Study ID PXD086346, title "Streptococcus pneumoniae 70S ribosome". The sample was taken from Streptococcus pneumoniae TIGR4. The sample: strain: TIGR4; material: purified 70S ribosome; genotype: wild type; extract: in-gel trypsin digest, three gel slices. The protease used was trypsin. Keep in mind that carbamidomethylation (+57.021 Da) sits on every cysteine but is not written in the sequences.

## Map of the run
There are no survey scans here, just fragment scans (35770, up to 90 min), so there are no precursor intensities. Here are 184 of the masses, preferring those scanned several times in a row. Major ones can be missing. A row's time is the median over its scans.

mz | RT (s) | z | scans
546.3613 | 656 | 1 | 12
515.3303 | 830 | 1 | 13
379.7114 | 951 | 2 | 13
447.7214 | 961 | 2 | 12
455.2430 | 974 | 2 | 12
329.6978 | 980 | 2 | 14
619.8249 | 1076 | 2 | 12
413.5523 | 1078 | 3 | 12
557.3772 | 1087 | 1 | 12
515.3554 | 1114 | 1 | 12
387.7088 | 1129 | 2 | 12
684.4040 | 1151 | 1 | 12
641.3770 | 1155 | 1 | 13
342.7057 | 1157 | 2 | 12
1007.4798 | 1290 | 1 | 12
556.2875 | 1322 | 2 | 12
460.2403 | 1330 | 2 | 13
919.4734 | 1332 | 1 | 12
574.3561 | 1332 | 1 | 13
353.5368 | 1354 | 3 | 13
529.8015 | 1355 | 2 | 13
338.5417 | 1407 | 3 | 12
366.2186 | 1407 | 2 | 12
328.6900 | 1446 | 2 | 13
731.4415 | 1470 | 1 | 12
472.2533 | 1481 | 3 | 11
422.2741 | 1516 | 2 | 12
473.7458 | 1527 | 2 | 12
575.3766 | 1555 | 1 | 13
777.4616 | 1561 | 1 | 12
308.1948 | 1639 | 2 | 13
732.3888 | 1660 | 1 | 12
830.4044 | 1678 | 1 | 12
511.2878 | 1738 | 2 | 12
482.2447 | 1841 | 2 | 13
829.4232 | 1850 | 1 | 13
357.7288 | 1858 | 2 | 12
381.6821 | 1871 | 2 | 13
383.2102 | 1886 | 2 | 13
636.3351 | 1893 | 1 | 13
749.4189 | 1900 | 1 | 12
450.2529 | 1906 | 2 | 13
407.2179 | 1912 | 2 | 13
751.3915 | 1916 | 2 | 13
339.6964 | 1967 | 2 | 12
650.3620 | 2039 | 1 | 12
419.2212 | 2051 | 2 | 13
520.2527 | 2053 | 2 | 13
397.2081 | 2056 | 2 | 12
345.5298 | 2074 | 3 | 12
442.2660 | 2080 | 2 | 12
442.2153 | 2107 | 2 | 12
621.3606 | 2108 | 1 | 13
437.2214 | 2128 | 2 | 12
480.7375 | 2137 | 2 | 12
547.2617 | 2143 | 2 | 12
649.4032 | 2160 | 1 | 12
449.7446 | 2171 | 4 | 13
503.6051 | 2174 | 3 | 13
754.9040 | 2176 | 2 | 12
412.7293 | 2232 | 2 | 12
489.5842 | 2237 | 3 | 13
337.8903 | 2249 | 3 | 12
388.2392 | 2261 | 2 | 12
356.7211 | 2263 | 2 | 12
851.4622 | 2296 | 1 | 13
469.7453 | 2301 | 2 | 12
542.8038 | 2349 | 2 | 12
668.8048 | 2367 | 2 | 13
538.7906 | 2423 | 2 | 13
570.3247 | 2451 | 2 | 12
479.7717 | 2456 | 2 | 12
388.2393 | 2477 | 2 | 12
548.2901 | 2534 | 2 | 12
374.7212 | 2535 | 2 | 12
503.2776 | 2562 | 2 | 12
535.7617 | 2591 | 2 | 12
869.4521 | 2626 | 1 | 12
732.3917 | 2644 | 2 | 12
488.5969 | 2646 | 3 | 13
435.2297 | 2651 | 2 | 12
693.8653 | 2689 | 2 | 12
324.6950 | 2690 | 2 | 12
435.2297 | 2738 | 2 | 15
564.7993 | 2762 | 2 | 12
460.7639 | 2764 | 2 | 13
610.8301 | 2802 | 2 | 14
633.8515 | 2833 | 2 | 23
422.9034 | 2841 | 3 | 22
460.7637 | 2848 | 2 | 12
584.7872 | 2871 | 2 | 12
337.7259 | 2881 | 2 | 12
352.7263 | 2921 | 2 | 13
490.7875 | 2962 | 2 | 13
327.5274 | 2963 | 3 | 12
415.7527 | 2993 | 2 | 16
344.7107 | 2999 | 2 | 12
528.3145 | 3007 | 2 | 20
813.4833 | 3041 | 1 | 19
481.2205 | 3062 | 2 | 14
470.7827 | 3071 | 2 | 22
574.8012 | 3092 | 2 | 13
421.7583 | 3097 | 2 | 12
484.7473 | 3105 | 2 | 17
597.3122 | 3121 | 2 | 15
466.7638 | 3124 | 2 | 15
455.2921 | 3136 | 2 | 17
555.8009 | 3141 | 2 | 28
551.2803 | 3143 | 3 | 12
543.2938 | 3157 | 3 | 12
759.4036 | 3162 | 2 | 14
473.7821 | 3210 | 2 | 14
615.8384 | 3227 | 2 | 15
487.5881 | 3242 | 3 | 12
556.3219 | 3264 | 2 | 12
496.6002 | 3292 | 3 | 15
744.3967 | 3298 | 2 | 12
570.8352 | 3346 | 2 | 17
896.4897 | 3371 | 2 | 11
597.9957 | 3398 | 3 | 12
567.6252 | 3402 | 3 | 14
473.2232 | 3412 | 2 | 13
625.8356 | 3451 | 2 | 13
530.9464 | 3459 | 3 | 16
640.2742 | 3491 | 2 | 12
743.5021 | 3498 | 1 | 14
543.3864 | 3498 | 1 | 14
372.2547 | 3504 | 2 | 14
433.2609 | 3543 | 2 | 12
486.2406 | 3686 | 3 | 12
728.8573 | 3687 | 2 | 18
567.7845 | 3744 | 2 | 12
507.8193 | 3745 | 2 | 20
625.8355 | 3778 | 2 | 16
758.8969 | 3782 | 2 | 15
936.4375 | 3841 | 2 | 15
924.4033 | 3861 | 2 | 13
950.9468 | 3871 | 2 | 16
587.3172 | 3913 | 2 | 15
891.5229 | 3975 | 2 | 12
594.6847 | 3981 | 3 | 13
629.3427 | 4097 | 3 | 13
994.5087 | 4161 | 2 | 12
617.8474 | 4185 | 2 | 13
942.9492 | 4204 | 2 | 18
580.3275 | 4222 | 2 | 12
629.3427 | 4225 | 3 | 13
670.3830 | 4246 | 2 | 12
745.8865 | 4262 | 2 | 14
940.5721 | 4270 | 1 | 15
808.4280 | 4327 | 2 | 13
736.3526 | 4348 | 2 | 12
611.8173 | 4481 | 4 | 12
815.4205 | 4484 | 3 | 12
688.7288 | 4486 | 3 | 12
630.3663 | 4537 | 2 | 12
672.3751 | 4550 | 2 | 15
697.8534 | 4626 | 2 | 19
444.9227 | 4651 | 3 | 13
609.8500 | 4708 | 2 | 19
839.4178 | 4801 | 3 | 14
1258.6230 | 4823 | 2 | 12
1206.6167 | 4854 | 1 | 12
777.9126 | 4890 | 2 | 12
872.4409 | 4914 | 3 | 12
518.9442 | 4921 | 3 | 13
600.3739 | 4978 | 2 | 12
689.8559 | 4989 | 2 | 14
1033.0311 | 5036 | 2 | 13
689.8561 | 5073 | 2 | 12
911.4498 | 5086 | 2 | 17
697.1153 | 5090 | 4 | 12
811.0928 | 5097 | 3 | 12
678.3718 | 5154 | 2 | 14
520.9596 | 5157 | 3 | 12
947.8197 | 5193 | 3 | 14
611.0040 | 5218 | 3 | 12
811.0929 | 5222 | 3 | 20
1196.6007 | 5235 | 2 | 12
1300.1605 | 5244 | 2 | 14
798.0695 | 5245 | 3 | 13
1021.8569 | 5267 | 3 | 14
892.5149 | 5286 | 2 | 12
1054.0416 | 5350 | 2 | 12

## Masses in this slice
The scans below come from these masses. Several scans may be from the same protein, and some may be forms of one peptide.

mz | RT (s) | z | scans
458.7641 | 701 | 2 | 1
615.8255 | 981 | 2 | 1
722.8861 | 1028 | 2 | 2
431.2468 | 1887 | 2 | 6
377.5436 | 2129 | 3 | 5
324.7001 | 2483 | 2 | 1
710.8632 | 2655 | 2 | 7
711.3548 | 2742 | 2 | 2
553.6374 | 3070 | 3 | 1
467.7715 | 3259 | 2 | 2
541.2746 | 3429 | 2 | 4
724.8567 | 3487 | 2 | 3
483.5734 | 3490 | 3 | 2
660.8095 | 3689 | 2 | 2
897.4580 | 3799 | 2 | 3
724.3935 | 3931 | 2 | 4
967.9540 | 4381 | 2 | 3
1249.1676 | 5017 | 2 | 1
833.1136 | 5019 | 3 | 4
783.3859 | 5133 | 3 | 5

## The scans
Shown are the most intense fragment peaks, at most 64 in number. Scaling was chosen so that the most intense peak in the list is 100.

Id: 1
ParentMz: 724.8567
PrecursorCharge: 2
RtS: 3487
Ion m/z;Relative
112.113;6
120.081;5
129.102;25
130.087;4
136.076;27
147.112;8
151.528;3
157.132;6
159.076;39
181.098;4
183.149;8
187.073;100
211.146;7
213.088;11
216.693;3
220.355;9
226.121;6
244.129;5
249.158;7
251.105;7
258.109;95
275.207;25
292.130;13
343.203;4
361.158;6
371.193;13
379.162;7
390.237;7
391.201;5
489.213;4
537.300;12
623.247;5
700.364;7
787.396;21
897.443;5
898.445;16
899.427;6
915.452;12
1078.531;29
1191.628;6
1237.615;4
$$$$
Peptide: DAALYQSYFDKK - 0.99
Explained peaks:
  120.08 immonium F
  129.10 y1-18
  130.09 y1-17
  136.08 immonium Y
  147.11 y1
  159.08 a2
  187.07 b2
  244.13 int DK
  258.11 b3
  275.21 y2
  292.13 int YQ
  371.19 b4
  379.16 int YQS
  390.24 y3
  537.30 y4
  700.36 y5
  787.40 y6
  897.44 y7-18
  898.45 y7-17
  915.45 y7
  1078.53 y8
  1191.63 y9

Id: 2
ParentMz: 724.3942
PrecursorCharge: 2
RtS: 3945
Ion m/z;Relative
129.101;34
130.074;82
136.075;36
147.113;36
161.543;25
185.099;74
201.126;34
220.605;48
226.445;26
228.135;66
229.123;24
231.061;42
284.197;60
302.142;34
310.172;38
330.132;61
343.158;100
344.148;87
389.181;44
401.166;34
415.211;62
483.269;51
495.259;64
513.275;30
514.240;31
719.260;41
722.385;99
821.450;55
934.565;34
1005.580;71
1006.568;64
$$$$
Peptide: no reliable match

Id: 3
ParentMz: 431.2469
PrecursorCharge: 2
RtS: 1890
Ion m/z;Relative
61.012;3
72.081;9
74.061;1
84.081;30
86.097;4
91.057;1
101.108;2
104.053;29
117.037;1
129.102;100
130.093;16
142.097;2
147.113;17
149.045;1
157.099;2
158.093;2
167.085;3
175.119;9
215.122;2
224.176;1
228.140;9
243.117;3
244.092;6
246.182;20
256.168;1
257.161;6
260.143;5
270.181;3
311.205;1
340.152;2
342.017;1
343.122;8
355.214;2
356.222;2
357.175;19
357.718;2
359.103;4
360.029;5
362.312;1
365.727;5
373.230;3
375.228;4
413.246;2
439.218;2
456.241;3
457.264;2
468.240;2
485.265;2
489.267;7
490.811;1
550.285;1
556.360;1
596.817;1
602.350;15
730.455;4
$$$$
Peptide: MKLNEVK - 0.99
Explained peaks:
  72.08 immonium V
  84.08 immonium K-17
  86.10 immonium L/I
  101.11 immonium K
  104.05 immonium M
  129.10 y1-18
  147.11 y1
  243.12 b2-17
  246.18 y2
  260.14 b2
  355.21 b3-18
  357.18 int LNE
  365.73 y6^2+
  373.23 b3
  375.23 y3
  489.27 y4
  602.35 y5
  730.46 y6

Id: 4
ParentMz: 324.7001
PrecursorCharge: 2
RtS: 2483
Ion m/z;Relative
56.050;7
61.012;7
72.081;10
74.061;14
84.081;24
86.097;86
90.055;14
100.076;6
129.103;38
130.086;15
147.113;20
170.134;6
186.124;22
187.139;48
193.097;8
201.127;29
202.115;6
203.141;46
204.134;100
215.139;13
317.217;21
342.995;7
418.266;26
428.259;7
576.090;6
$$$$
Peptide: no peptide assigned

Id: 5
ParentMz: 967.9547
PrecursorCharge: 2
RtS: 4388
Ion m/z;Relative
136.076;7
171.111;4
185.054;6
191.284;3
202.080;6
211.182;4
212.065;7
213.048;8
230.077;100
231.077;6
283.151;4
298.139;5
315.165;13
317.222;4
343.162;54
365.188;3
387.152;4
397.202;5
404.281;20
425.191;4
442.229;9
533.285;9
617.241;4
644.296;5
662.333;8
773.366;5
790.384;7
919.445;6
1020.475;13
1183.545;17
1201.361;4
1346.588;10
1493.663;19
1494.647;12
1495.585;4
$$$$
Peptide: DNLVFYYTEQEESGLK - 0.99
Explained peaks:
  136.08 immonium Y
  171.11 int GL
  202.08 a2
  212.07 b2-18
  213.05 b2-17
  230.08 b2
  315.17 a3
  317.22 y3
  343.16 b3
  387.15 int EQE
  442.23 b4
  533.29 y5
  662.33 y6
  773.37 y7-17
  790.38 y7
  919.45 y8
  1020.48 y9
  1183.55 y10
  1346.59 y11
  1493.66 y12

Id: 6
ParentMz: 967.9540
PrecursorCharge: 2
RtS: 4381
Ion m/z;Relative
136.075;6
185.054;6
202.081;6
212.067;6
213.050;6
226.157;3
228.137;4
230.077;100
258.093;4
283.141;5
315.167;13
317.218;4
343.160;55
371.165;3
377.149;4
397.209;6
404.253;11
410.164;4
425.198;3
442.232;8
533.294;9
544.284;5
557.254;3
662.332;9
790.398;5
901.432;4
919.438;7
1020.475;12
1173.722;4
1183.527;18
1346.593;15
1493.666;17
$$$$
The same precursor as scan 5 and at about the same time. The peaks in common include scan 5's y5, y6, y7, y8, y9, y10, y11 and y12.
Peptide: DNLVFYYTEQEESGLK - 0.99
Explained peaks:
  136.08 immonium Y
  202.08 a2
  212.07 b2-18
  213.05 b2-17
  230.08 b2
  315.17 a3
  317.22 y3
  343.16 b3
  404.25 y4
  425.20 b4-17
  442.23 b4
  533.29 y5
  662.33 y6
  790.40 y7
  901.43 y8-18
  919.44 y8
  1020.48 y9
  1183.53 y10
  1346.59 y11
  1493.67 y12

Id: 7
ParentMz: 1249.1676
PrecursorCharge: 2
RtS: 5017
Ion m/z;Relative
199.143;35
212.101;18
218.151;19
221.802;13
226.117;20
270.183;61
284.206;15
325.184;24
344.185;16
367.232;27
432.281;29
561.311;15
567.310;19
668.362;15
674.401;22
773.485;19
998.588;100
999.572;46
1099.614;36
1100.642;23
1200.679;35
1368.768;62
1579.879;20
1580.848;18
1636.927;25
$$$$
Peptide: VVALTFDDGPNPATTPQVLETLAK - 0.90
Explained peaks:
  199.14 b2
  212.10 int PN
  218.15 y2
  226.12 int PQ
  270.18 b3
  325.18 int PQV
  432.28 y4
  567.31 int PQVLE
  668.36 int PQVLET
  674.40 y6
  773.49 y7
  998.59 y9
  1099.61 y10
  1200.68 y11
  1368.77 y13
  1579.88 y15

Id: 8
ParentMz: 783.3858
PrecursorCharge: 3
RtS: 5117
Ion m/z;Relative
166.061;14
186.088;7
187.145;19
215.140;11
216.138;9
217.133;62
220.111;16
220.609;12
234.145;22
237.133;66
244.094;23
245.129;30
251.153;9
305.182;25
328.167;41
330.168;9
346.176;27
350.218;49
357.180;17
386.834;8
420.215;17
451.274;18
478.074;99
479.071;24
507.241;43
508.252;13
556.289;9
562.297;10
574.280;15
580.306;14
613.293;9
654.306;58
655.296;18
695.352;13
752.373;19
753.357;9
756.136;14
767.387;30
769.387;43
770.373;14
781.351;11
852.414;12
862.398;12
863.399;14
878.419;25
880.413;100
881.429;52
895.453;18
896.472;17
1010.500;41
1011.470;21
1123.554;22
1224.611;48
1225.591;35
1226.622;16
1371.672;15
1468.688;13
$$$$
Peptide: VHLTEDGQPFTLDQLFSDASK - 0.99
Explained peaks:
  186.09 int GQ
  187.15 int LT-28
  215.14 int LT
  216.14 y2-18
  217.13 b4-18^2+
  234.15 y2
  237.13 b2
  244.09 int DQ
  245.13 int PF
  305.18 y3
  328.17 int PFT-18
  330.17 int TLD
  346.18 int PFT
  350.22 b3
  420.22 y4
  451.27 b4
  507.24 y5
  562.30 b5-18
  580.31 b5
  613.29 b11^2+
  654.31 y6
  767.39 y7
  852.41 a8
  862.40 b8-18
  863.40 b8-17
  878.42 y8-17
  880.41 b8
  895.45 y8
  1123.55 y10
  1224.61 y11
  1225.59 b11
  1371.67 y12

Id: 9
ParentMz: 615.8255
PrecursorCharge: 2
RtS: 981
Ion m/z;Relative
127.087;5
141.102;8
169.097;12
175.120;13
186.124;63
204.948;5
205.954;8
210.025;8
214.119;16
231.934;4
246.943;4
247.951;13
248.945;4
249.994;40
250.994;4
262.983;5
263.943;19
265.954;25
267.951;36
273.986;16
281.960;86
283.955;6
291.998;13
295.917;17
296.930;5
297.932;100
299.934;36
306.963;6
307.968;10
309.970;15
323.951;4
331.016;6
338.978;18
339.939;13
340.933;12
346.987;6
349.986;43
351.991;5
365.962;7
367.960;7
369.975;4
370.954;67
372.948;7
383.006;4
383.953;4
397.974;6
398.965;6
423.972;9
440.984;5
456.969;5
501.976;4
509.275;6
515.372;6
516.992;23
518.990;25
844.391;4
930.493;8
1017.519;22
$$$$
Peptide: NVSGNEDLVKR - 0.90
Explained peaks:
  175.12 y1
  186.12 a2
  214.12 b2
  509.28 y9^2+
  515.37 y4
  930.49 y8
  1017.52 y9

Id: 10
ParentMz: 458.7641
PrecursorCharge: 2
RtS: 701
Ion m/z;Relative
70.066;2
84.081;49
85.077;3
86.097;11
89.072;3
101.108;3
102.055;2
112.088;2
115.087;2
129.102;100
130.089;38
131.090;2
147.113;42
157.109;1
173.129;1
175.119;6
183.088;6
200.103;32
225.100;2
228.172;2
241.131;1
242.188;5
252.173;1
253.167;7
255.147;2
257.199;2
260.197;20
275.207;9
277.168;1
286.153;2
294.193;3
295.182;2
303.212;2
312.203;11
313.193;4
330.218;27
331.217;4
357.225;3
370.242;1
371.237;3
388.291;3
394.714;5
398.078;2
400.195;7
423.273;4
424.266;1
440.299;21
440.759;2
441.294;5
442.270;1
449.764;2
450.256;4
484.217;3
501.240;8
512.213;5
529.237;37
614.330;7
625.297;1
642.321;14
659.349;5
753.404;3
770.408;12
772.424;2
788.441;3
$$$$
Peptide: RENELKK - 0.98
Explained peaks:
  84.08 immonium K-17
  86.10 immonium L/I
  101.11 immonium K
  102.06 immonium E
  112.09 immonium R-17
  129.10 y1-18
  147.11 y1
  257.20 y2-18
  275.21 y2
  286.15 b2
  388.29 y3
  400.20 b3
  449.76 precursor-18^2+
  450.26 precursor-17^2+
  501.24 a4
  512.21 b4-17
  529.24 b4
  614.33 a5
  625.30 b5-17
  642.32 b5
  770.41 b6

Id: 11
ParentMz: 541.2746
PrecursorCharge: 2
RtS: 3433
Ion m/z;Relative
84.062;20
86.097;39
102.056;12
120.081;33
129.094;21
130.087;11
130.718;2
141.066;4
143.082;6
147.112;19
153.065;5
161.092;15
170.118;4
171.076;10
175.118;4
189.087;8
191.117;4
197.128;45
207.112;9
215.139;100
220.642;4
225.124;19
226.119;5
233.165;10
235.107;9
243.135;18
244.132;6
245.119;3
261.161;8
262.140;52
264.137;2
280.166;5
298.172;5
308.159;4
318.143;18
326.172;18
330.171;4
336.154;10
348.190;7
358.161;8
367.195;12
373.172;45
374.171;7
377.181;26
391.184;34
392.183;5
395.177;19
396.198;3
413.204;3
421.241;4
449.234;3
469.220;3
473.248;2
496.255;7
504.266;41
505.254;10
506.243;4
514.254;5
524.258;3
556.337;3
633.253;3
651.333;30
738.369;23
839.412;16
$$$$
Peptide: ELTSFIEDK - 0.99
Explained peaks:
  86.10 immonium L/I
  102.06 a1
  120.08 immonium F
  130.09 y1-17
  147.11 y1
  161.09 int TS-28
  171.08 int TS-18
  189.09 int TS
  207.11 int SF-28
  215.14 a2
  225.12 b2-18
  233.17 int FI-28
  235.11 int SF
  243.14 b2
  244.13 y2-18
  261.16 int FI
  262.14 y2
  318.14 int TSF-18
  326.17 y5^2+
  336.15 int TSF
  348.19 int SFI
  358.16 int IED
  373.17 y3-18
  391.18 y3
  413.20 b4-18
  504.27 y4
  651.33 y5
  738.37 y6
  839.41 y7

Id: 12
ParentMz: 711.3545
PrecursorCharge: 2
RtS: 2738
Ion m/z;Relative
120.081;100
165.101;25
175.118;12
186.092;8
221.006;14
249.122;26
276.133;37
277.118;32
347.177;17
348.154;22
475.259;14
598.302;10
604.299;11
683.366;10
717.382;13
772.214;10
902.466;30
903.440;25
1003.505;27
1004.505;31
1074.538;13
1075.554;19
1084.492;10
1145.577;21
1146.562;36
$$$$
Peptide: FQ(deam)AATGQLEQTAR - 0.85
Explained peaks:
  120.08 immonium F
  175.12 y1
  249.12 a2
  277.12 b2
  348.15 b3
  475.26 y4
  604.30 y5
  717.38 y6
  902.47 y8
  1003.51 y9
  1004.51 y9 M+1
  1074.54 y10
  1145.58 y11

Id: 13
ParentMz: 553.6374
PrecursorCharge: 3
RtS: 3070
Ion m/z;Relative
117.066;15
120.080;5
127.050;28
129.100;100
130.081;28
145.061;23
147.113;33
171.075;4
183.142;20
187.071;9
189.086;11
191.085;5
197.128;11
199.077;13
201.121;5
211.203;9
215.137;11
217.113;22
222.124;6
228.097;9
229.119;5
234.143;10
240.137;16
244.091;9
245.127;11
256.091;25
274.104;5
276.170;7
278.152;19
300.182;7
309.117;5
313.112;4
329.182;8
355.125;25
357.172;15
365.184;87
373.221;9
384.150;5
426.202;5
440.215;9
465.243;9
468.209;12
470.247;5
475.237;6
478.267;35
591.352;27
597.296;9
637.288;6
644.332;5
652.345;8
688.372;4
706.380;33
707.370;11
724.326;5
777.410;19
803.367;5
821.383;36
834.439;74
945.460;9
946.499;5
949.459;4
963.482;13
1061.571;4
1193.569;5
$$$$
Peptide: ELINQDVKDKLESK - 0.90
Explained peaks:
  147.11 y1
  215.14 a2
  234.14 y2
  652.35 y11^2+
  1061.57 y9
Likely co-fragmented peptide: GSEGADLISMK (2+), giving b2 145.06, b3 274.10, y2 278.15, y3 365.18, y4 478.27, y5 591.35, y6 706.38, y8 834.44, y9 963.48

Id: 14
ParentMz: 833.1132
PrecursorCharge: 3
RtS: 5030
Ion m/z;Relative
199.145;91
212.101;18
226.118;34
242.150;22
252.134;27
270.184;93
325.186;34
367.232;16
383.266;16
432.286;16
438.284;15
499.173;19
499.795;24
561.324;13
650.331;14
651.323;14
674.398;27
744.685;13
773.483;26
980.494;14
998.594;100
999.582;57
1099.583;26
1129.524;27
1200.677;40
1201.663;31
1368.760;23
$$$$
The same neutral mass as scan 7, at another charge and at about the same time. Recurring here: that scan's b2, b3, y4, y6, y7, y9, y11 and y13.
Peptide: VVALTFDDGPNPATTPQVLETLAK - 0.90
Explained peaks:
  199.15 b2
  212.10 int PN
  226.12 int PQ
  270.18 b3
  325.19 int PQV
  383.27 b4
  432.29 y4
  499.80 y9^2+
  561.32 y5
  674.40 y6
  773.48 y7
  998.59 y9
  1200.68 y11
  1368.76 y13

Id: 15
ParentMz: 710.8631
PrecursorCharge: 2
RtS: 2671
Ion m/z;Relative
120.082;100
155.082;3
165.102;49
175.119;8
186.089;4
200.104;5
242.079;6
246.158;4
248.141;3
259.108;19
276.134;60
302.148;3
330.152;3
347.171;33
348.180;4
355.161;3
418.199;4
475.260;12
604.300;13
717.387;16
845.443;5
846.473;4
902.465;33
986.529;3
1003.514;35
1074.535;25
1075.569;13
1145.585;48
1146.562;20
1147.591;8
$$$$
Compared with scan 12, the neutral mass is about 0.98 Da lighter. Recurring here: scan 12's y1, y4, y5, y6, y8, y9 and y11. Moved by the same mass: scan 12's b2 to 276.13, b3 to 347.17.
Peptide: FQAATGQLEQTAR - 0.99
Explained peaks:
  120.08 immonium F
  175.12 y1
  186.09 int GQ
  200.10 int QA
  246.16 y2
  248.14 a2
  259.11 b2-17
  276.13 b2
  347.17 b3
  475.26 y4
  604.30 y5
  717.39 y6
  845.44 y7
  902.47 y8
  1003.51 y9
  1074.54 b10
  1145.59 y11

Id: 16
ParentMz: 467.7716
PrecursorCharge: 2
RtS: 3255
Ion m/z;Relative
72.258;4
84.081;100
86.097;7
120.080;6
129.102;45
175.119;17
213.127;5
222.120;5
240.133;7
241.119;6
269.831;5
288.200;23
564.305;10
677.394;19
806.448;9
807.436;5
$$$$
Peptide: KELFELR - 0.99
Explained peaks:
  84.08 immonium K-17
  86.10 immonium L/I
  120.08 immonium F
  175.12 y1
  240.13 b2-18
  241.12 b2-17
  288.20 y2
  564.31 y4
  677.39 y5
  806.45 y6

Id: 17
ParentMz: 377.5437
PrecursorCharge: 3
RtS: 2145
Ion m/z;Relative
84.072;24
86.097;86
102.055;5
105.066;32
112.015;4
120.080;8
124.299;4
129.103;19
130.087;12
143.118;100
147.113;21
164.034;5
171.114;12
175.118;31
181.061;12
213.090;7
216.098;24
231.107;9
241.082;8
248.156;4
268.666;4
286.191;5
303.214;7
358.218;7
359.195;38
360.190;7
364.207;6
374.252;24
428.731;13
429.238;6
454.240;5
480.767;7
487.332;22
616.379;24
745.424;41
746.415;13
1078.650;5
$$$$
Peptide: GLSQEELAKR - 0.99
Explained peaks:
  86.10 immonium L/I
  102.06 immonium E
  143.12 a2
  171.11 b2
  175.12 y1
  216.10 int SQ
  286.19 y2-17
  303.21 y2
  364.21 y6-18^2+
  374.25 y3
  428.73 y7-17^2+
  480.77 y8^2+
  487.33 y4
  616.38 y5
  745.42 y6

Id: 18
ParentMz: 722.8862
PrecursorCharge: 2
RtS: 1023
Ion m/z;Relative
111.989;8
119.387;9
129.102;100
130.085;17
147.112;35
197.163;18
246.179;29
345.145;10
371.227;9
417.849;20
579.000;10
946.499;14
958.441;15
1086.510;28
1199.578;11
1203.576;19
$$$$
Peptide: KIEQDQSEQIVK - 0.99
Explained peaks:
  129.10 y1-18
  130.09 y1-17
  147.11 y1
  246.18 y2
  371.23 b3
  958.44 b8
  1086.51 b9
  1199.58 b10
  1203.58 y10

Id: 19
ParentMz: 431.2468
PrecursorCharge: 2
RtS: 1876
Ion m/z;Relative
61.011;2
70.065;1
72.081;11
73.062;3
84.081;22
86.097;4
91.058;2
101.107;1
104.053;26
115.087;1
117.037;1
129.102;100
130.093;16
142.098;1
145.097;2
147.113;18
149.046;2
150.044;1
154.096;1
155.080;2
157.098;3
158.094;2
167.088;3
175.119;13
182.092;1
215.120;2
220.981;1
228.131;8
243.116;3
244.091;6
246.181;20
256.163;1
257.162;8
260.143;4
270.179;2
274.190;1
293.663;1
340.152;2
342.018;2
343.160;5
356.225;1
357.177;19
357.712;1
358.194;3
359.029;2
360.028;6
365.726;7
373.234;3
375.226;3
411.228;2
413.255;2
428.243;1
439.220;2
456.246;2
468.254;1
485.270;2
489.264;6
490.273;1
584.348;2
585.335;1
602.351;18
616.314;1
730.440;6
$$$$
Same precursor as scan 3 and at about the same time. The peaks in common include scan 3's b2, y1, y2, y3, y4, y5, y6 and y6^2+.
Peptide: MKLNEVK - 0.99
Explained peaks:
  72.08 immonium V
  84.08 immonium K-17
  86.10 immonium L/I
  101.11 immonium K
  104.05 immonium M
  129.10 y1-18
  147.11 y1
  243.12 b2-17
  246.18 y2
  260.14 b2
  343.16 int NEV
  357.18 int LNE
  358.19 b6^2+
  365.73 y6^2+
  375.23 y3
  456.25 int LNEV
  485.27 int KLNE
  489.26 y4
  602.35 y5
  616.31 b5
  730.44 y6

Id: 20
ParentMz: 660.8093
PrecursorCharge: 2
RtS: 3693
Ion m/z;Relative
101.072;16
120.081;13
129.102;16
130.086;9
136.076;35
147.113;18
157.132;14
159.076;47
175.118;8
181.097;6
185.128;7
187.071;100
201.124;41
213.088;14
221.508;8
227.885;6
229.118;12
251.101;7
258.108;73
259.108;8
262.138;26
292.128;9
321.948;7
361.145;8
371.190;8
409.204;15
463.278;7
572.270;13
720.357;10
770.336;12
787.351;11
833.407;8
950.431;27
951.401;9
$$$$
Compared with scan 1, the neutral mass is about 128.09 Da lighter. Shared peaks include that scan's b2, b3, b4 and y1. Moved by the same mass: that scan's y3 to 262.14 (y2 here), y4 to 409.20 (y3 here), y5 to 572.27 (y4 here), y7 to 787.35 (y6 here), y8 to 950.43 (y7 here).
Peptide: DAALYQSYFDK - 0.99
Explained peaks:
  101.07 immonium Q
  120.08 immonium F
  129.10 y1-18
  130.09 y1-17
  136.08 immonium Y
  147.11 y1
  157.13 int AL-28
  159.08 a2
  185.13 int AL
  187.07 b2
  251.10 int SY
  258.11 b3
  262.14 y2
  292.13 int YQ
  371.19 b4
  409.20 y3
  572.27 y4
  770.34 y6-17
  787.35 y6
  950.43 y7

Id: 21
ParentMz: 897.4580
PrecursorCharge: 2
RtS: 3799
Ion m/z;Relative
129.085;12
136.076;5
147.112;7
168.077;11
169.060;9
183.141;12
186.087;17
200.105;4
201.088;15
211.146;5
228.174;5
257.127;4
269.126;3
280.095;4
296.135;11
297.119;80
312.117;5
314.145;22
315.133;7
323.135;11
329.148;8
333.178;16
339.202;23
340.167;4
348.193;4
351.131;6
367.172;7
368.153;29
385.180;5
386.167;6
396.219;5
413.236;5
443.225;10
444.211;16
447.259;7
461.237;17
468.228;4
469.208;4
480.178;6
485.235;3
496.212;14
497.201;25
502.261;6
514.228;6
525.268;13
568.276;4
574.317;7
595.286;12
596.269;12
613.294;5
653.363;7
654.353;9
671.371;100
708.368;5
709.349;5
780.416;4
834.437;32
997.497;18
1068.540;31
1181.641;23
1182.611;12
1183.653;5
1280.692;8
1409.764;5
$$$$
Peptide: QGQAEVIAYYPLQGEK - 0.99
Explained peaks:
  136.08 immonium Y
  147.11 y1
  168.08 b2-18
  169.06 b2-17
  186.09 b2
  200.11 int QA
  201.09 int AE
  211.15 int PL
  257.13 int GQA
  296.14 b3-18
  297.12 b3-17
  314.15 b3
  315.13 int QGE
  329.15 int QAE
  333.18 y3
  339.20 int PLQ
  348.19 int IAY
  367.17 b4-18
  368.15 b4-17
  385.18 b4
  386.17 int GQAE
  443.23 y4-18
  444.21 y4-17
  447.26 int VIAY
  461.24 y4
  496.21 b5-18
  497.20 b5-17
  514.23 b5
  525.27 int PLQGE
  574.32 y5
  595.29 b6-18
  596.27 b6-17
  613.29 b6
  653.36 y6-18
  654.35 y6-17
  671.37 y6
  708.37 b7-18
  709.35 b7-17
  834.44 y7
  997.50 y8
  1068.54 y9
  1181.64 y10
  1280.69 y11

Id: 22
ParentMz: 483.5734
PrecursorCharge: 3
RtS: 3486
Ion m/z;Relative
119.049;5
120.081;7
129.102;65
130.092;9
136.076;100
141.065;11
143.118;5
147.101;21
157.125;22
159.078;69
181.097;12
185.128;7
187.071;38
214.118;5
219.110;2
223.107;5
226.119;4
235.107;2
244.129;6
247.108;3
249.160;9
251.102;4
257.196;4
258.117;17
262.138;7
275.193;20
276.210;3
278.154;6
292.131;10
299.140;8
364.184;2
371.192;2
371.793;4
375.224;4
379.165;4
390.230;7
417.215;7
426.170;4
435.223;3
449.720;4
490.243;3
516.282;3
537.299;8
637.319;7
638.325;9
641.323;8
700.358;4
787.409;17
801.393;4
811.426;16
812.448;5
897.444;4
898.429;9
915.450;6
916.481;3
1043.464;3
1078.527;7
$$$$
Same neutral mass as scan 1, at another charge and at about the same time. Recurring here: that scan's b2, b4, y3, y4, y5, y6, y7 and y8.
Peptide: DAALYQSYFDKK - 0.98
Explained peaks:
  120.08 immonium F
  129.10 y1-18
  136.08 immonium Y
  159.08 a2
  185.13 int AL
  187.07 b2
  223.11 int SY-28
  244.13 int DK
  251.10 int SY
  257.20 y2-18
  371.19 b4
  390.23 y3
  449.72 y7-17^2+
  537.30 y4
  700.36 y5
  787.41 y6
  897.44 y7-18
  898.43 y7-17
  915.45 y7
  1078.53 y8

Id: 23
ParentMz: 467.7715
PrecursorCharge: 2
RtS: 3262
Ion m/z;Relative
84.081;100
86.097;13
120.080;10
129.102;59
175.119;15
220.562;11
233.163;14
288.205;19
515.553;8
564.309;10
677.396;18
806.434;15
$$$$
The same precursor as scan 16 and at about the same time. Shared peaks include scan 16's y1, y2, y4, y5 and y6.
Peptide: KELFELR - 0.99
Explained peaks:
  84.08 immonium K-17
  86.10 immonium L/I
  120.08 immonium F
  175.12 y1
  288.21 y2
  564.31 y4
  677.40 y5
  806.43 y6

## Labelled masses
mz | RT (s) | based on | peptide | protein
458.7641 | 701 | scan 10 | RENELKK | rpmC
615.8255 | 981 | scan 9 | NVSGNEDLVKR | pgdA
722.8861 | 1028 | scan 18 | KIEQDQSEQIVK | pgdA
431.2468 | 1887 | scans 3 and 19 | MKLNEVK | rpmC
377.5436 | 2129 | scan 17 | GLSQEELAKR | rpmC
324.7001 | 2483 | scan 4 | unknown | -
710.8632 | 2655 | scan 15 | FQAATGQLEQTAR | rpmC
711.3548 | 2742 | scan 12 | FQ(deam)AATGQLEQTAR | rpmC
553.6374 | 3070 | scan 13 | ELINQDVKDKLESK | pgdA
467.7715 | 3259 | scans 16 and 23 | KELFELR | rpmC
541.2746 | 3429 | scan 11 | ELTSFIEDK | pgdA
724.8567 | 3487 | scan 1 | DAALYQSYFDKK | pgdA
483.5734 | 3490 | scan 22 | DAALYQSYFDKK | pgdA
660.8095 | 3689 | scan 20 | DAALYQSYFDK | pgdA
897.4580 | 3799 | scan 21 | QGQAEVIAYYPLQGEK | pgdA
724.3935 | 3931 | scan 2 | unknown | -
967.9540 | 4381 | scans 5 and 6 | DNLVFYYTEQEESGLK | pgdA
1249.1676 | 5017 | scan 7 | VVALTFDDGPNPATTPQVLETLAK | pgdA
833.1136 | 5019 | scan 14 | VVALTFDDGPNPATTPQVLETLAK | pgdA
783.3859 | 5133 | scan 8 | VHLTEDGQPFTLDQLFSDASK | pgdA

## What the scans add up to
- Scans 1, 5, 6, 7, 8, 9, 11, 13, 14, 18, 20, 21 and 22: 10 peptides of Peptidoglycan-N-acetylglucosamine deacetylase (pgdA, Q8DP63). These scans cover residues 72-87, 94-123, 153-173, 181-201, 254-265, 269-292 and 305-315 of its 463 residues.
- Scans 3, 10, 12, 15, 16, 17, 19 and 23: 5 peptides of Large ribosomal subunit protein uL29 (rpmC, P0A483). These scans cover residues 1-7 and 15-49 of its 68 residues.